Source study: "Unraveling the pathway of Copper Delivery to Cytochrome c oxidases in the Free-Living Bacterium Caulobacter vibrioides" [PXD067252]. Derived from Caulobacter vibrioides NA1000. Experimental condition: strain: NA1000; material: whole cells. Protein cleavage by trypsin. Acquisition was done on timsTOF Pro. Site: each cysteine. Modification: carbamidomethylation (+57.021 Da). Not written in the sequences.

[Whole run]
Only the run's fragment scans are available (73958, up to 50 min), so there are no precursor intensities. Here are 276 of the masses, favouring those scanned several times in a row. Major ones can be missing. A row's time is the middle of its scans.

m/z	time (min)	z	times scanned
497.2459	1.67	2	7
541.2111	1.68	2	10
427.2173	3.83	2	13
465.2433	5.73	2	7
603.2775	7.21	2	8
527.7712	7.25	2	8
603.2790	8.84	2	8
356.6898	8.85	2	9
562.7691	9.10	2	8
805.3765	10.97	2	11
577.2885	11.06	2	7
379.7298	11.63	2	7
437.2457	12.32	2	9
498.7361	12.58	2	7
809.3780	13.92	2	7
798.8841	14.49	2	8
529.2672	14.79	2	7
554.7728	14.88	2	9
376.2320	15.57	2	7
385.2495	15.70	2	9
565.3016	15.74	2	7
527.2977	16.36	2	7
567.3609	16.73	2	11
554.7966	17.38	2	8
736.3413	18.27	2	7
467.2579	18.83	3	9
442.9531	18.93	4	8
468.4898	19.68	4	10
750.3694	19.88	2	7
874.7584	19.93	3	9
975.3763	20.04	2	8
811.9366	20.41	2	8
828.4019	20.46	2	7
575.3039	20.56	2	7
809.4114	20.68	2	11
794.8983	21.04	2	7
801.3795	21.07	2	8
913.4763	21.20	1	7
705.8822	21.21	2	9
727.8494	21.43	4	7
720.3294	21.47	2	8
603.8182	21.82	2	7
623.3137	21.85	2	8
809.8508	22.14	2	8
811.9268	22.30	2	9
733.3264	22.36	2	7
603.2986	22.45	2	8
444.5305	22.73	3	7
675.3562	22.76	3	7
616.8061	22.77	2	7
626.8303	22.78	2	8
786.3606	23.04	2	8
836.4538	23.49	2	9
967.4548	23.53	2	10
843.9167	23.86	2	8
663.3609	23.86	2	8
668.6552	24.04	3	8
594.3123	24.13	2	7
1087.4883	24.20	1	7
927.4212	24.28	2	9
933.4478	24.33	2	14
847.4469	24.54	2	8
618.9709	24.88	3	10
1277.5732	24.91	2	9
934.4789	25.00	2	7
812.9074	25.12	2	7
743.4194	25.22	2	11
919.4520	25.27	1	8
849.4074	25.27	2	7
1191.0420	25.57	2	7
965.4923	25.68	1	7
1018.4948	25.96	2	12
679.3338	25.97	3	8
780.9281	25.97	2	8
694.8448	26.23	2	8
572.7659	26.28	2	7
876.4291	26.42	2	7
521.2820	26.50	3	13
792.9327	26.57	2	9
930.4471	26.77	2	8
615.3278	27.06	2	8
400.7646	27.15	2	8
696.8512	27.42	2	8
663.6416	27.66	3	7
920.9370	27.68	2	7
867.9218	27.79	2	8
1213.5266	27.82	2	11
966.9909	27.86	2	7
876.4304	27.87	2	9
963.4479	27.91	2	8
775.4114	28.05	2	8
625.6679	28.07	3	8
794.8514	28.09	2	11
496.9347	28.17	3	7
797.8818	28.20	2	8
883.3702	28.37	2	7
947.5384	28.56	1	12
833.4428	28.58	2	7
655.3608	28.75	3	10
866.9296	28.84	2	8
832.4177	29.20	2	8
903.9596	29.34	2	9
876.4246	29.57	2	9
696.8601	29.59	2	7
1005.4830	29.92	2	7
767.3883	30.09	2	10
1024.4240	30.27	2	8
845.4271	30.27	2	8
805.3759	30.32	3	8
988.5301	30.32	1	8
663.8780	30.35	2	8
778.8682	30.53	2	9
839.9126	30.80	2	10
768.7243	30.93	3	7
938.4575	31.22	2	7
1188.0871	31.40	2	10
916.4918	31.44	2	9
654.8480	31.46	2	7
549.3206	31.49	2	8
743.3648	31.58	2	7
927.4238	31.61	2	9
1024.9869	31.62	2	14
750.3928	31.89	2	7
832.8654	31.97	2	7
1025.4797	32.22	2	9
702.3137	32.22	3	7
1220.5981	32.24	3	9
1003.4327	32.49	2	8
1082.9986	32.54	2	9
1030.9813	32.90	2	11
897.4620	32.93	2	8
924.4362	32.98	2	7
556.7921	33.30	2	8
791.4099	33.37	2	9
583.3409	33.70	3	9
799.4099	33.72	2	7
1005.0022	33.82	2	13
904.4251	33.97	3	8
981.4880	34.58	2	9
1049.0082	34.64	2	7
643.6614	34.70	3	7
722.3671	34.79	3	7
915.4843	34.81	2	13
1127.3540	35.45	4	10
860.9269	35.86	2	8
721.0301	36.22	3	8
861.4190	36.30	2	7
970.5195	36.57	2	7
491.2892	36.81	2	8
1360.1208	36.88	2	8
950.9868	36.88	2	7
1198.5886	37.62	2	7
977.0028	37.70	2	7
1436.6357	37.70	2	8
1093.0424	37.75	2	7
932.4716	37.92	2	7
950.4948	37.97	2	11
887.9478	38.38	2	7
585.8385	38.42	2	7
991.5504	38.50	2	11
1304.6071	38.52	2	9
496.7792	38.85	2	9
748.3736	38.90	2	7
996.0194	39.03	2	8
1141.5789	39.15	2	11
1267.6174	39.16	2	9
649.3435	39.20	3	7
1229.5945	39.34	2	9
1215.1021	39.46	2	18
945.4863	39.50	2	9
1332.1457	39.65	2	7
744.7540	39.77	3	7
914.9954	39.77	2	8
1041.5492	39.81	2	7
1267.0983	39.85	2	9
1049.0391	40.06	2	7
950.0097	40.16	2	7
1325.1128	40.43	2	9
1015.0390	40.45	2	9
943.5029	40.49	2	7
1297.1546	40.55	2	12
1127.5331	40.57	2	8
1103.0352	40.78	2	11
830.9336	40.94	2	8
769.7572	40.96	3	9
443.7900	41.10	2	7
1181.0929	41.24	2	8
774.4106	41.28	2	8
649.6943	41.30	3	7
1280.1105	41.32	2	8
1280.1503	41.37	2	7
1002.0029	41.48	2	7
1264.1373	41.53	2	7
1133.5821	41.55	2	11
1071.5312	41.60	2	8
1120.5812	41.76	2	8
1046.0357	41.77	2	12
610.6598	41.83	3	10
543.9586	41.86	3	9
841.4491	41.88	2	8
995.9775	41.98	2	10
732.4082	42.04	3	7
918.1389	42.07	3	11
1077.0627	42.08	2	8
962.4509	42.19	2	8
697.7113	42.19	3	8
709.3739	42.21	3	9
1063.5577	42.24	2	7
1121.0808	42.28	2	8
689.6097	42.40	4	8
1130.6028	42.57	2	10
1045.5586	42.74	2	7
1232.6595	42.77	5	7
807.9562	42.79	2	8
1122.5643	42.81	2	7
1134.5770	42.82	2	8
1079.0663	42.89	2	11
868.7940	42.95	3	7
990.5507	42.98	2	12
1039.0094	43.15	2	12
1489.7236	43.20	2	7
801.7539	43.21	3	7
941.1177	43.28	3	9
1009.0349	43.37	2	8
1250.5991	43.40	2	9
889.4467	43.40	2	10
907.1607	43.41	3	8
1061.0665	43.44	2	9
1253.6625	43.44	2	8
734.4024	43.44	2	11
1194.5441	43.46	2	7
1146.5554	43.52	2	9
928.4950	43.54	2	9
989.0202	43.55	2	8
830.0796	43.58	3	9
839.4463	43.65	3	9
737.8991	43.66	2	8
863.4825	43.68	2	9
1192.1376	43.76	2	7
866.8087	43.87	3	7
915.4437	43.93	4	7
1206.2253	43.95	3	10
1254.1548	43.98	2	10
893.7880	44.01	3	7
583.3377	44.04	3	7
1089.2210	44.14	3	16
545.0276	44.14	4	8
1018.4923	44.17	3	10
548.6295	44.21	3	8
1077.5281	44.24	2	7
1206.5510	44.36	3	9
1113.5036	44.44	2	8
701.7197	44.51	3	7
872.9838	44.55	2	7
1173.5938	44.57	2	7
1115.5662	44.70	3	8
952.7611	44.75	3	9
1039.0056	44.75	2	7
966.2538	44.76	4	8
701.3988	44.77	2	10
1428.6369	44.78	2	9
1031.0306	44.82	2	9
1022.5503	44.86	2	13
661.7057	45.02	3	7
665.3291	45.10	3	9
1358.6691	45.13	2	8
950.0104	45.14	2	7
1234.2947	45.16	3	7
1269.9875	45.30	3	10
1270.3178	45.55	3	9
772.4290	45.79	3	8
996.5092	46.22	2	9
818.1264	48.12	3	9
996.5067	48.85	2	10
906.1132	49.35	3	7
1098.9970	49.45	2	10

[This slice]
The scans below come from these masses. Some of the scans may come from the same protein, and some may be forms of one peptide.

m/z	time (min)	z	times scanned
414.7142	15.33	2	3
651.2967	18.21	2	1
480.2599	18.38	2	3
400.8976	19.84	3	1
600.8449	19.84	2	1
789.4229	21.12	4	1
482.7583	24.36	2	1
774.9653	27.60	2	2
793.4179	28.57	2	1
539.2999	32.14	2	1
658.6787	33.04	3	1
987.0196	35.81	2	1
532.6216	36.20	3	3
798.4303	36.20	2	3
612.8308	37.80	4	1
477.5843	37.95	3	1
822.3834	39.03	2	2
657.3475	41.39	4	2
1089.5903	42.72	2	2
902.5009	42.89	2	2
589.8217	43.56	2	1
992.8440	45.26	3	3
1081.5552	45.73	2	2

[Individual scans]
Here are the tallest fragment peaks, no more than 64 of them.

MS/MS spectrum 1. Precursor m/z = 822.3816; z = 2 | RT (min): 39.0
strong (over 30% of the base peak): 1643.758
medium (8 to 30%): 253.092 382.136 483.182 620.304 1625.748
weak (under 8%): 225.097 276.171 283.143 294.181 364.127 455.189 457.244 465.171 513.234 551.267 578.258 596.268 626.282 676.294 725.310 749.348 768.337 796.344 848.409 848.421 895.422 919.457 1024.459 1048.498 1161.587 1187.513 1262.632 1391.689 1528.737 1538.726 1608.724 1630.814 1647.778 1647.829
Sequence: DHETLEAVEYYFK
Certainty: 99%
Could also be: none
Source protein: Uracil phosphoribosyltransferase (upp, B8GYP3)
What each peak is:
225.097 a2
253.092 b2
276.171 y2-H2O
294.181 y2
364.127 b3-H2O
382.136 b3
455.189 a4
457.244 y3
465.171 b4-H2O
483.182 b4
578.258 b5-H2O
596.268 b5
620.304 y4
725.310 b6
749.348 y5
796.344 b7
848.421 y6
895.422 b8
919.457 y7
1024.459 b9
1048.498 y8
1161.587 y9
1187.513 b10
1262.632 y10
1391.689 y11
1528.737 y12
1643.758 precursor

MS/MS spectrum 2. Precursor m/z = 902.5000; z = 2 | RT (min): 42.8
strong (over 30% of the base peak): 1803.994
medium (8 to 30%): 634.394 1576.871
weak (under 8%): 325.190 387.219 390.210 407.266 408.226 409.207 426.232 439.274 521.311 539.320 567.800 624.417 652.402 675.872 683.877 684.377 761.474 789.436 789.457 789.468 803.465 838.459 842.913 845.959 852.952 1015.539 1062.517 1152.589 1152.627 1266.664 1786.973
Sequence: INPLTIHPDTTLAEIR
Certainty: 99%
Could also be: none
Source protein: Inosine-5'-monophosphate dehydrogenase (guaB, A0A0H3C768)
What each peak is:
325.190 b3
426.232 NPLT internal
521.311 b5-H2O
539.320 b5
567.800 y10-H2O 2+
634.394 b6-H2O
652.402 b6
683.877 y12 2+
684.377 y12 2+ isotope
789.457 b7
803.465 y7
845.959 y15 2+
1015.539 y9
1152.589 y10
1576.871 y14
1803.994 precursor

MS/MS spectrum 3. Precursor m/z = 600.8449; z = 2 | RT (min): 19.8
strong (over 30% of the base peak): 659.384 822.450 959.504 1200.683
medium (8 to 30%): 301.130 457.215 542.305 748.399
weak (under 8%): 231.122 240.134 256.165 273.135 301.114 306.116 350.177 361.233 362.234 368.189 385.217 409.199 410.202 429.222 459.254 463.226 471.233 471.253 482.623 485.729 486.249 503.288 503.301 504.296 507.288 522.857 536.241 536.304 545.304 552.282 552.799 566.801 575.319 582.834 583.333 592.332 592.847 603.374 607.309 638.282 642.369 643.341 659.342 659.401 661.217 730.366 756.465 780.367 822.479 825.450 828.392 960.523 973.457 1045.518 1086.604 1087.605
Sequence: LKHYGVTNLR
Certainty: 99%
Could also be: none
Source protein: Uracil phosphoribosyltransferase (upp, B8GYP3)
What each peak is:
273.135 HY-CO internal
301.130 HY internal
361.233 b3-H2O
385.217 y3-NH3
429.222 KHY internal
471.253 y8-H2O 2+
486.249 KHYG internal
503.288 y4
542.305 b4
592.332 precursor-NH3 2+
642.369 y6-NH3
659.384 y6
822.450 y7
959.504 y8
1087.605 y9
1200.683 precursor

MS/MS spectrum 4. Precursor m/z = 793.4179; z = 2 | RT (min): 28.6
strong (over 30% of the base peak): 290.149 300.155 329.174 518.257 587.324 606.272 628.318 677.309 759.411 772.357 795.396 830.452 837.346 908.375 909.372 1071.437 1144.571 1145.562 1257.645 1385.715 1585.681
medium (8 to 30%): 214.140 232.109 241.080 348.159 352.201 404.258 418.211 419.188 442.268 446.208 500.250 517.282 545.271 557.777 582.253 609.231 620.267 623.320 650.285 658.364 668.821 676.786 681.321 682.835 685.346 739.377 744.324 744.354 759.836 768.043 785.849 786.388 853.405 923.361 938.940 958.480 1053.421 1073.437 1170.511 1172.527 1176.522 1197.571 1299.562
Sequence: TVQIGEGAATAANVAGR
Certainty: 99%
Could also be: none
Source protein: Polysaccharide biosynthesis protein (CCNA_02361, A0A0H3C9M2)
What each peak is:
300.155 IGE internal
442.268 b4
587.324 y6
628.318 b6
658.364 y7
685.346 b7
739.377 b8-NH3
759.411 y8
830.452 y9
1144.571 y13
1257.645 y14
1385.715 y15

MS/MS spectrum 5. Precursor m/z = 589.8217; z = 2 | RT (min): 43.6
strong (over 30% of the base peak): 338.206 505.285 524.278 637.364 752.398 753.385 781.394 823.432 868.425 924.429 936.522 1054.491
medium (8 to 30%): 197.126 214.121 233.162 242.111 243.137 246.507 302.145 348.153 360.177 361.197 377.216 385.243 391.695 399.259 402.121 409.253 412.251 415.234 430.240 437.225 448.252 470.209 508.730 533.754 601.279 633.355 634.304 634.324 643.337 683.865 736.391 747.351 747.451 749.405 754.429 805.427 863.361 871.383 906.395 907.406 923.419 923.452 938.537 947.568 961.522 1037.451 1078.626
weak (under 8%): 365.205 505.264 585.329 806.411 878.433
Sequence: ELLADLFTTR
Certainty: 99%
Could also be: none
Source protein: Polysaccharide biosynthesis protein (CCNA_02361, A0A0H3C9M2)
What each peak is:
243.137 b2
338.206 b3-H2O
377.216 y3
409.253 b4-H2O
524.278 y4
637.364 y5
752.398 y6
805.427 y7-H2O
806.411 y7-NH3
823.432 y7
936.522 y8

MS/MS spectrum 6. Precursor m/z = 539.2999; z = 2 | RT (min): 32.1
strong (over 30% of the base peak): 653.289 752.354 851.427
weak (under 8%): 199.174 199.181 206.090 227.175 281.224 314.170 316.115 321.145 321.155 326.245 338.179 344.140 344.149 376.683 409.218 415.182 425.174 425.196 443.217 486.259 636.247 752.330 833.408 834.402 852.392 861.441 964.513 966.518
Sequence: LIVVDEAYR
Certainty: 99%
Could also be: none
Source protein: Inosine-5'-monophosphate dehydrogenase (guaB, A0A0H3C768)
What each peak is:
199.181 a2
227.175 b2
314.170 VVD internal
316.115 DEA internal
321.155 y2-NH3
326.245 b3
338.179 y2
376.683 y6 2+
409.218 y3
415.182 VDEA internal
443.217 VVDE internal
653.289 y5
752.354 y6
833.408 y7-H2O
834.402 y7-NH3
851.427 y7
964.513 y8

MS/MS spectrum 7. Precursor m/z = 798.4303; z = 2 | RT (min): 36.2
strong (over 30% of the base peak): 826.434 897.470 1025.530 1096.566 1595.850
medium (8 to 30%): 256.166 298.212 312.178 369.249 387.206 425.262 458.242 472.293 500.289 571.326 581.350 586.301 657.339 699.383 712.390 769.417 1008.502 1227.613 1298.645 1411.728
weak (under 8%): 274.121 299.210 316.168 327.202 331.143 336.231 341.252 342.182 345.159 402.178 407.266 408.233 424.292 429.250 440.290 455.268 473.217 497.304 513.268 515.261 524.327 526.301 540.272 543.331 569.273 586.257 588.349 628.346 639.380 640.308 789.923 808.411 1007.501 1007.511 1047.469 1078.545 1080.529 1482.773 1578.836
Sequence: LAIAMAQAGGMGVLHR
Certainty: 99%
Could also be: none
Source protein: Inosine-5'-monophosphate dehydrogenase (guaB, A0A0H3C768)
What each peak is:
256.166 AIA internal
274.121 AMA internal
298.212 b3
312.178 y2
316.168 IAM internal
331.143 MAQ internal
341.252 a4
345.159 GMGV internal
369.249 b4
387.206 AIAM internal
402.178 AMAQ internal
408.233 y3-NH3
425.262 y3
472.293 a5
500.289 b5
513.268 y10 2+
524.327 y4
540.272 y11-NH3 2+
543.331 a6
571.326 b6
581.350 y5
699.383 b7
712.390 y6
769.417 y7
826.434 y8
897.470 y9
1008.502 y10-NH3
1025.530 y10
1096.566 y11
1227.613 y12
1298.645 y13
1411.728 y14
1482.773 y15
1595.850 precursor

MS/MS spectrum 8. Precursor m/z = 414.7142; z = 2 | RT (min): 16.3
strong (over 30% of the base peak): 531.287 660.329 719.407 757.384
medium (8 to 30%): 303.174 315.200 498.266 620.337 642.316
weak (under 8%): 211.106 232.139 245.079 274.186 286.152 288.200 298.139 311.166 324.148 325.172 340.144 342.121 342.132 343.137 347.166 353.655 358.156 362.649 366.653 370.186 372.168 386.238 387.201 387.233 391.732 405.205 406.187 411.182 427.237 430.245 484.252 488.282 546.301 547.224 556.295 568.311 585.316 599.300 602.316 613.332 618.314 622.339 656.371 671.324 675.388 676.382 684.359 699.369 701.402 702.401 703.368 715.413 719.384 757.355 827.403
Sequence: APEDIAGR
Certainty: 95%
Could also be: none
Source protein: Uracil phosphoribosyltransferase (upp, B8GYP3)
What each peak is:
232.139 y2
286.152 y3-NH3
298.139 b3
303.174 y3
370.186 y7-H2O 2+
531.287 y5
642.316 y6-H2O
660.329 y6
757.384 y7

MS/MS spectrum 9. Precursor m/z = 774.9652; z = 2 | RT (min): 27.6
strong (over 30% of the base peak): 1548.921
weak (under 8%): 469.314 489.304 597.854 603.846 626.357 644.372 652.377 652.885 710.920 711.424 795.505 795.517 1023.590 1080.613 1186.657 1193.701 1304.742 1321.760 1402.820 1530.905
Sequence: KVQLGGLVQHGSVVK
Certainty: 99%
Could also be: none
Source protein: Cytochrome c-type biogenesis protein CcmE (ccmE, B8H1L5)
What each peak is:
469.314 b4
489.304 y5
626.357 y6
652.377 b13 2+
652.885 b13 2+ isotope
710.920 y14 2+
795.505 b8
1023.590 y10
1080.613 y11
1186.657 b12-H2O
1193.701 y12
1304.742 y13-NH3
1321.760 y13
1402.820 b14
1548.921 precursor

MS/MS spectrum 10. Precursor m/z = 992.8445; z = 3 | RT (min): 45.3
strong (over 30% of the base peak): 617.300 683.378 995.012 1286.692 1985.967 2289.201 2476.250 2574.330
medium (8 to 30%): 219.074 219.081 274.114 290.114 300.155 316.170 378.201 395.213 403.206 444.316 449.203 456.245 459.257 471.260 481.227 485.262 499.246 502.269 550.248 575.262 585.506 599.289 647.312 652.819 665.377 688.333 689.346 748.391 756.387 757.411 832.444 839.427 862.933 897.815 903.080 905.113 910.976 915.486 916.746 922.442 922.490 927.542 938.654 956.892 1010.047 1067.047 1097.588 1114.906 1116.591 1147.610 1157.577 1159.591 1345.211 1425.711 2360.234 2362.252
Sequence: SMALVDAGVDVVVIDTAHGHSSQVAAAVTR
Certainty: 90%
Could also be: none
Source protein: Inosine-5'-monophosphate dehydrogenase (guaB, A0A0H3C768)
What each peak is:
219.081 b2
290.114 b3
316.170 MAL internal
403.206 b4
502.269 b5
599.289 b6-H2O
617.300 b6
688.333 b7
1067.047 y21 2+
1116.591 y22 2+
1157.577 b12
2289.201 y23
2360.234 y24
2574.330 y26

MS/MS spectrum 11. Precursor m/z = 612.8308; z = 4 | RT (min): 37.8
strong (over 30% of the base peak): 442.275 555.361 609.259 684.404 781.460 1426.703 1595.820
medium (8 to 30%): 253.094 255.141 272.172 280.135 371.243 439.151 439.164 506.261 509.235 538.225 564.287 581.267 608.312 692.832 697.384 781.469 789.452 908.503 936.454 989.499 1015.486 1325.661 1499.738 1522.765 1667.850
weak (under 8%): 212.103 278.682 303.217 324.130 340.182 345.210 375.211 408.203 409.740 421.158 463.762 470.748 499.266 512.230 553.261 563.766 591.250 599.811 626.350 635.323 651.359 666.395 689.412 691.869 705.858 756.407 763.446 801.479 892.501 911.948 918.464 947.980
Sequence: HDADVAPLVAHAQTIGAPELAVPR
Certainty: 99%
Could also be: none
Source protein: Acyl-acyl carrier protein synthetase (CCNA_01807, A0A0H3C7G6)
What each peak is:
253.094 b2
255.141 y2-NH3
272.172 y2
324.130 b3
371.243 y3
439.151 b4
442.275 y4
538.225 b5
555.361 y5
581.267 a6
591.250 b6-H2O
609.259 b6
626.350 y12 2+
666.395 y6-H2O
684.404 y6
763.446 y7-H2O
781.460 y7
892.501 y9-NH3
918.464 b9
989.499 b10
1325.661 b13
1426.703 b14
1522.765 b15-NH3
1667.850 b17

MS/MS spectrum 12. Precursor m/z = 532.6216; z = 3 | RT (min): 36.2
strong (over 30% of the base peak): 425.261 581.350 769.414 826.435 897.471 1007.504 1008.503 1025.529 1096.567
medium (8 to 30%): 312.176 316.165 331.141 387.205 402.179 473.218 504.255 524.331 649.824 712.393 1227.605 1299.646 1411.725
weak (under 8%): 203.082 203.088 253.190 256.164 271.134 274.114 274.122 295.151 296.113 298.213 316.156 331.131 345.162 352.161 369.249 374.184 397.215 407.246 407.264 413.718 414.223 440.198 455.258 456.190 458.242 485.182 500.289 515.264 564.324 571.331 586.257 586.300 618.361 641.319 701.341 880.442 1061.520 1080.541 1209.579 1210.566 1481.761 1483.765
The same neutral mass as scan 7, at another charge and at about the same time. Shared peaks include that scan's y6, y7, y8, y9, y10, y11, y12 and y14.
Sequence: LAIAMAQAGGMGVLHR
Certainty: 99%
Could also be: none
Source protein: Inosine-5'-monophosphate dehydrogenase (guaB, A0A0H3C768)
What each peak is:
203.082 AM internal
256.164 AIA internal
274.122 AMA internal
295.151 y2-NH3
298.213 b3
312.176 y2
331.141 MAQ internal
369.249 b4
387.205 AIAM internal
402.179 AMAQ internal
413.718 y8 2+
425.261 y3
500.289 b5
524.331 y4
564.324 y5-NH3
571.331 b6
581.350 y5
649.824 y13 2+
712.393 y6
769.414 y7
826.435 y8
880.442 y9-NH3
897.471 y9
1008.503 y10-NH3
1025.529 y10
1096.567 y11
1227.605 y12
1411.725 y14

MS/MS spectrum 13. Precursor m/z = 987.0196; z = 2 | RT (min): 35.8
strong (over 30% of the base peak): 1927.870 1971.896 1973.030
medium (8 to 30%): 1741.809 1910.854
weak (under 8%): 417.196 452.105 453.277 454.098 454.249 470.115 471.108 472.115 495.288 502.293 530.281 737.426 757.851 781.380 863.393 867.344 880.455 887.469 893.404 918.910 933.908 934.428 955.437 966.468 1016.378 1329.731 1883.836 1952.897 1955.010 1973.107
Sequence: LSSELNHVQEVLEGYKK
Certainty: 90%
Could also be: none
What each peak is:
417.196 b4
495.288 y4
530.281 b5
737.426 y6
781.380 b7
880.455 b8
1329.731 y11
1973.030 precursor

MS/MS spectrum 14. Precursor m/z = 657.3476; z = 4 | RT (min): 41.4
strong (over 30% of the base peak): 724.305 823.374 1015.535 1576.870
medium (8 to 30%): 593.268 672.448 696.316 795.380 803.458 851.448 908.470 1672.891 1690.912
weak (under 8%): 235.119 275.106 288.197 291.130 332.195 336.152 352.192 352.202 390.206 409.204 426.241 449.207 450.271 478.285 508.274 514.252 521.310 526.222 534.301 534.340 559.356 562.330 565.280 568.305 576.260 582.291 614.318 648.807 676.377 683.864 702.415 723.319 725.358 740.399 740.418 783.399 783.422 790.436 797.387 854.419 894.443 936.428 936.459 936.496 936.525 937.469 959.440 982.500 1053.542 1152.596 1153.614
Compared with scan 2, the neutral mass is about 822.38 Da heavier. Shared peaks include that scan's y7, y9, y10, y12 2+ and y14.
Sequence: RYESGMVINPLTIHPDTTLAEIR
Certainty: 99%
Could also be: none
Source protein: Inosine-5'-monophosphate dehydrogenase (guaB, A0A0H3C768)
What each peak is:
235.119 HP internal
449.207 b3
508.274 y9 2+
562.330 PLTIH internal
565.280 b10-H2O 2+
593.268 b5
683.864 y12 2+
696.316 a6
702.415 y6
724.305 b6
740.418 y13 2+
795.380 a7
803.458 y7
823.374 b7
936.459 b8
937.469 b8 isotope
1015.535 y9
1152.596 y10
1576.870 y14
1672.891 y15-H2O
1690.912 y15

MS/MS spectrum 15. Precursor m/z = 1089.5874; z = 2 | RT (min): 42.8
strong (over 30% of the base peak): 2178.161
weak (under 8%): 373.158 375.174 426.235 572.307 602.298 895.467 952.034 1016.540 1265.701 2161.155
Sequence: SGMVINPLTIHPDTTLAEIR
Certainty: 60%
Could also be: none
Source protein: Inosine-5'-monophosphate dehydrogenase (guaB, A0A0H3C768), if the peptide is right
What each peak is:
375.174 b4
602.298 b6
895.467 b9-H2O
952.034 y17 2+
1265.701 y11
2178.161 precursor

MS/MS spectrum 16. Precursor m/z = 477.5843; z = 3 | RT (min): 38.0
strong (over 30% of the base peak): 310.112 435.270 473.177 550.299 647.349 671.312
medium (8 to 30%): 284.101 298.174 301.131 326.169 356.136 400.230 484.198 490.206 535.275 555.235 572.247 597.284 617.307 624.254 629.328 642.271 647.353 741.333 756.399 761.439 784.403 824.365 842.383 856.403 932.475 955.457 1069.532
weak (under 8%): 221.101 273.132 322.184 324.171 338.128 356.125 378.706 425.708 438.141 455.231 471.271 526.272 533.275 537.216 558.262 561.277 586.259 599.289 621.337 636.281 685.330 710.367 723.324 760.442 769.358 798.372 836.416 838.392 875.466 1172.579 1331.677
Sequence: VVYHGDLPDLFR
Certainty: 99%
Could also be: none
Source protein: Cytochrome c-type biogenesis protein CcmE (ccmE, B8H1L5)
What each peak is:
273.132 YH-CO internal
301.131 YH internal
310.112 HGD internal
322.184 y2
326.169 DLP internal
435.270 y3
473.177 YHGD internal
526.272 y9-H2O 2+
533.275 y4-NH3
535.275 y9 2+
550.299 y4
647.349 y5
671.312 b6
756.399 a7
760.442 y6
784.403 b7
875.466 y7
932.475 y8
1069.532 y9
1331.677 y11

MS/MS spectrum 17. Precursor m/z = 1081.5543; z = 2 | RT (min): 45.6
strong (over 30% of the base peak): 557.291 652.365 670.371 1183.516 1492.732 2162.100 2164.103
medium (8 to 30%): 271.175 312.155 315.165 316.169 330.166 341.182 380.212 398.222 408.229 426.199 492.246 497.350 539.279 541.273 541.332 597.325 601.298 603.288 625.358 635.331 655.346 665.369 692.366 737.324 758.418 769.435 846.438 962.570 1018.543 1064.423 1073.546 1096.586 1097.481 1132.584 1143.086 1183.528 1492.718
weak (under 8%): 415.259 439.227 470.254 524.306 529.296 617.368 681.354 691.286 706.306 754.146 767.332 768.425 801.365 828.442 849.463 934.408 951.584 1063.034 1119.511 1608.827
Sequence: EISLNIPLVSAAM(ox)DTVTESR
Certainty: 90%
Could also be: none
Source protein: Inosine-5'-monophosphate dehydrogenase (guaB, A0A0H3C768)
What each peak is:
312.155 b3-H2O
315.165 SLN internal
330.166 b3
492.246 y4
529.296 a5
539.279 b5-H2O
557.291 b5
652.365 b6-H2O
670.371 b6
692.366 y6
962.570 b9-NH3
1183.528 y11
1492.732 y14
2162.100 precursor

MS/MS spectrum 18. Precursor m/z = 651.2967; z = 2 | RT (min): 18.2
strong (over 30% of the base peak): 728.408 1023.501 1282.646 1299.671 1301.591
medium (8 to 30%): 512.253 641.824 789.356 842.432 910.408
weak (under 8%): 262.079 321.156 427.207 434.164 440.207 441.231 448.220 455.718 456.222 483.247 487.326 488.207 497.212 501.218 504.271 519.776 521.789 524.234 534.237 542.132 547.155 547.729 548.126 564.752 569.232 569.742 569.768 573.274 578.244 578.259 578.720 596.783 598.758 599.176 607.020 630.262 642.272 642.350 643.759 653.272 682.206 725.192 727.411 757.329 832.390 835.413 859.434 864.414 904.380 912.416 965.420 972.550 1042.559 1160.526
Sequence: YDLGPGHDHYK
Certainty: 90%
Could also be: none
Source protein: Polysaccharide biosynthesis protein (CCNA_02361, A0A0H3C9M2)
What each peak is:
427.207 y7 2+
455.718 y8 2+
512.253 y9 2+
569.232 b10-H2O 2+
569.768 y10 2+
578.244 b10 2+
910.408 y8
1023.501 y9
1301.591 precursor

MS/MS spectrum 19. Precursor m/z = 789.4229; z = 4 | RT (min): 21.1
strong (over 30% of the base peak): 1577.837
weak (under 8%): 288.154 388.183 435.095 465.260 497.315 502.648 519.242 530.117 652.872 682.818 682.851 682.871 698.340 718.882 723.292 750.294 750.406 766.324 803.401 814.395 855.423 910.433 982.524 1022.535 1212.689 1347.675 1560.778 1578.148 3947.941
Sequence: unassigned

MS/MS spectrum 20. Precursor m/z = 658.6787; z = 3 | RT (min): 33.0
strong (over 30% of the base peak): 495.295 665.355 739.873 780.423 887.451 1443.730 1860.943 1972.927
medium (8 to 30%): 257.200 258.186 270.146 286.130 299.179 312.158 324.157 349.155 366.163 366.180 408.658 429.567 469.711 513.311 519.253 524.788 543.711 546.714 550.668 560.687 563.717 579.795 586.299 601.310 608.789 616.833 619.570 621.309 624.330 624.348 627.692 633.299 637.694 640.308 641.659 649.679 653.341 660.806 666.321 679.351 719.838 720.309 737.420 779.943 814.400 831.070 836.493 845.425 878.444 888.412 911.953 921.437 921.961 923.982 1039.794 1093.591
Sequence: LSSELN(deam)HVQEVLEGYKK
Certainty: 95%
Could also be: none
What each peak is:
257.200 y2-H2O
258.186 y2-NH3
270.146 b3-H2O
366.180 LN(deam)H internal
495.295 y4
624.330 y5
665.355 y11 2+
737.420 y6
836.493 y7
878.444 y15-H2O 2+
887.451 y15 2+
921.961 y16-H2O 2+
1093.591 y9
1860.943 y16

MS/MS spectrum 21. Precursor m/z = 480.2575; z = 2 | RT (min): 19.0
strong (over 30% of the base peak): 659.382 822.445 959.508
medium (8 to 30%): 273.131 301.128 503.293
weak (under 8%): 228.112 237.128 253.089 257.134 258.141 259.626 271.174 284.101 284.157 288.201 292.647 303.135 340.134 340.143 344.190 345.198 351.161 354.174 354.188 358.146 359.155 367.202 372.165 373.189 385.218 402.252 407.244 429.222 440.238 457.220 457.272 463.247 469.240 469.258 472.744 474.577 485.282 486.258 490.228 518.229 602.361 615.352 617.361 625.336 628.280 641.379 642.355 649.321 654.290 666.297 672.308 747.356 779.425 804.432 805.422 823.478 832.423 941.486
Relative to scan 3, the neutral mass is about 241.17 Da lighter. Recurring here: scan 3's y4, y6 and y7. Moved by the same mass: that scan's b4 to 301.128 (b2 here).
Sequence: HYGVTNLR
Certainty: 99%
Could also be: none
Source protein: Uracil phosphoribosyltransferase (upp, B8GYP3)
What each peak is:
271.174 y2-NH3
273.131 a2
288.201 y2
301.128 b2
340.143 b3-H2O
358.146 b3
385.218 y3-NH3
402.252 y3
429.222 a4
457.220 b4
485.282 y4-H2O
486.258 y4-NH3
503.293 y4
602.361 y5
641.379 y6-H2O
642.355 y6-NH3
654.290 b6-H2O
659.382 y6
672.308 b6
804.432 y7-H2O
805.422 y7-NH3
822.445 y7
959.508 precursor

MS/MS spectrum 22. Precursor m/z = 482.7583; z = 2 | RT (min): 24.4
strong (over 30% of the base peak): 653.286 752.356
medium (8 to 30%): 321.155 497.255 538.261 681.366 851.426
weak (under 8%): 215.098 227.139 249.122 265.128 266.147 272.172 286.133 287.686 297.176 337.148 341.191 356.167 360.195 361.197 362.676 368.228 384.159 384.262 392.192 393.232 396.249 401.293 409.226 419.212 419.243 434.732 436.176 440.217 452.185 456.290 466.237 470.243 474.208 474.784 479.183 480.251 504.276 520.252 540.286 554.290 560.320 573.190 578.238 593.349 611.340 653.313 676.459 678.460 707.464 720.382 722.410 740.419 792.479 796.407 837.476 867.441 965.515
Against scan 6, the neutral mass is about 113.08 Da lighter. Recurring here: scan 6's y5, y6 and y7.
Sequence: IVVDEAYR
Certainty: 99%
Could also be: none
Source protein: Inosine-5'-monophosphate dehydrogenase (guaB, A0A0H3C768)
What each peak is:
321.155 y2-NH3
392.192 y3-NH3
520.252 y4-H2O
538.261 y4
653.286 y5
752.356 y6
851.426 y7

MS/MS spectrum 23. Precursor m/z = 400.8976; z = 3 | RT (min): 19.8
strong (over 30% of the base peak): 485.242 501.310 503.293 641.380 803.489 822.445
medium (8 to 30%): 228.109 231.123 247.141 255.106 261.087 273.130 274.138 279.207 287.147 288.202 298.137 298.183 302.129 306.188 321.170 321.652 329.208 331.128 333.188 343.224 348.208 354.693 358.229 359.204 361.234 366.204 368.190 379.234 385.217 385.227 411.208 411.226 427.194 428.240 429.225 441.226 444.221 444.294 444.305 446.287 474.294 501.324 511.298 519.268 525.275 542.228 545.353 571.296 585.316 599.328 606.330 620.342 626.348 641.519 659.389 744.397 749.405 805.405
The same neutral mass as scan 3, in a different charge state and at about the same time. Shared peaks include scan 3's y4, y6 and y7.
Sequence: LKHYGVTNLR
Certainty: 95%
Could also be: none
Source protein: Uracil phosphoribosyltransferase (upp, B8GYP3)
What each peak is:
288.202 y2
361.234 b3-H2O
385.217 y3-NH3
429.225 KHY internal
503.293 y4
599.328 b5
659.389 y6
822.445 y7

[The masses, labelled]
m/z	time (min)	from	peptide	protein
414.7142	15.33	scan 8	APEDIAGR	upp
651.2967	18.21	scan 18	YDLGPGHDHYK	Polysaccharide biosynthesis protein (A0A0H3C9M2)
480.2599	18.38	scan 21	HYGVTNLR	upp
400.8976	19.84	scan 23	LKHYGVTNLR	upp
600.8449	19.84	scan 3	LKHYGVTNLR	upp
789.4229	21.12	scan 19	unassigned	-
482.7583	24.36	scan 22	IVVDEAYR	guaB
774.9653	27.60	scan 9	KVQLGGLVQHGSVVK	ccmE
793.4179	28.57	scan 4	TVQIGEGAATAANVAGR	Polysaccharide biosynthesis protein (A0A0H3C9M2)
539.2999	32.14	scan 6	LIVVDEAYR	guaB
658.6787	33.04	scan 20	LSSELN(deam)HVQEVLEGYKK	-
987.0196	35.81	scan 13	LSSELNHVQEVLEGYKK	-
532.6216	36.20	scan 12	LAIAMAQAGGMGVLHR	guaB
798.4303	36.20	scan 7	LAIAMAQAGGMGVLHR	guaB
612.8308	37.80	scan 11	HDADVAPLVAHAQTIGAPELAVPR	Acyl-acyl carrier protein synthetase (A0A0H3C7G6)
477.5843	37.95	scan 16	VVYHGDLPDLFR	ccmE
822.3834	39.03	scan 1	DHETLEAVEYYFK	upp
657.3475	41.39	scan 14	RYESGMVINPLTIHPDTTLAEIR	guaB
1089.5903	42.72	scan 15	SGMVINPLTIHPDTTLAEIR (uncertain)	guaB, if the peptide is right
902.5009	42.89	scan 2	INPLTIHPDTTLAEIR	guaB
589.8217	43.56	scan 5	ELLADLFTTR	Polysaccharide biosynthesis protein (A0A0H3C9M2)
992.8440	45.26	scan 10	SMALVDAGVDVVVIDTAHGHSSQVAAAVTR	guaB
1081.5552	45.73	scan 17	EISLNIPLVSAAM(ox)DTVTESR	guaB

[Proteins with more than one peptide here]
- Scans 1, 3, 8, 21 and 23: 4 peptides of Uracil phosphoribosyltransferase (upp, B8GYP3). These scans cover residues 105-125 and 147-156 of its 209 residues.
- Scans 2, 6, 7, 10, 12, 14, 17 and 22: 7 peptides of Inosine-5'-monophosphate dehydrogenase (guaB, A0A0H3C768). These scans cover residues 35-70, 86-108, 181-189 and 232-261 of its 487 residues. Scan 15 may belong here too.
- Scans 4, 5 and 18: 3 peptides of Polysaccharide biosynthesis protein (CCNA_02361, A0A0H3C9M2). These scans cover residues 213-222, 288-298 and 305-321 of its 383 residues.
- Scans 9 and 16: 2 peptides of Cytochrome c-type biogenesis protein CcmE (ccmE, B8H1L5). These scans cover residues 58-72 and 91-102 of its 162 residues.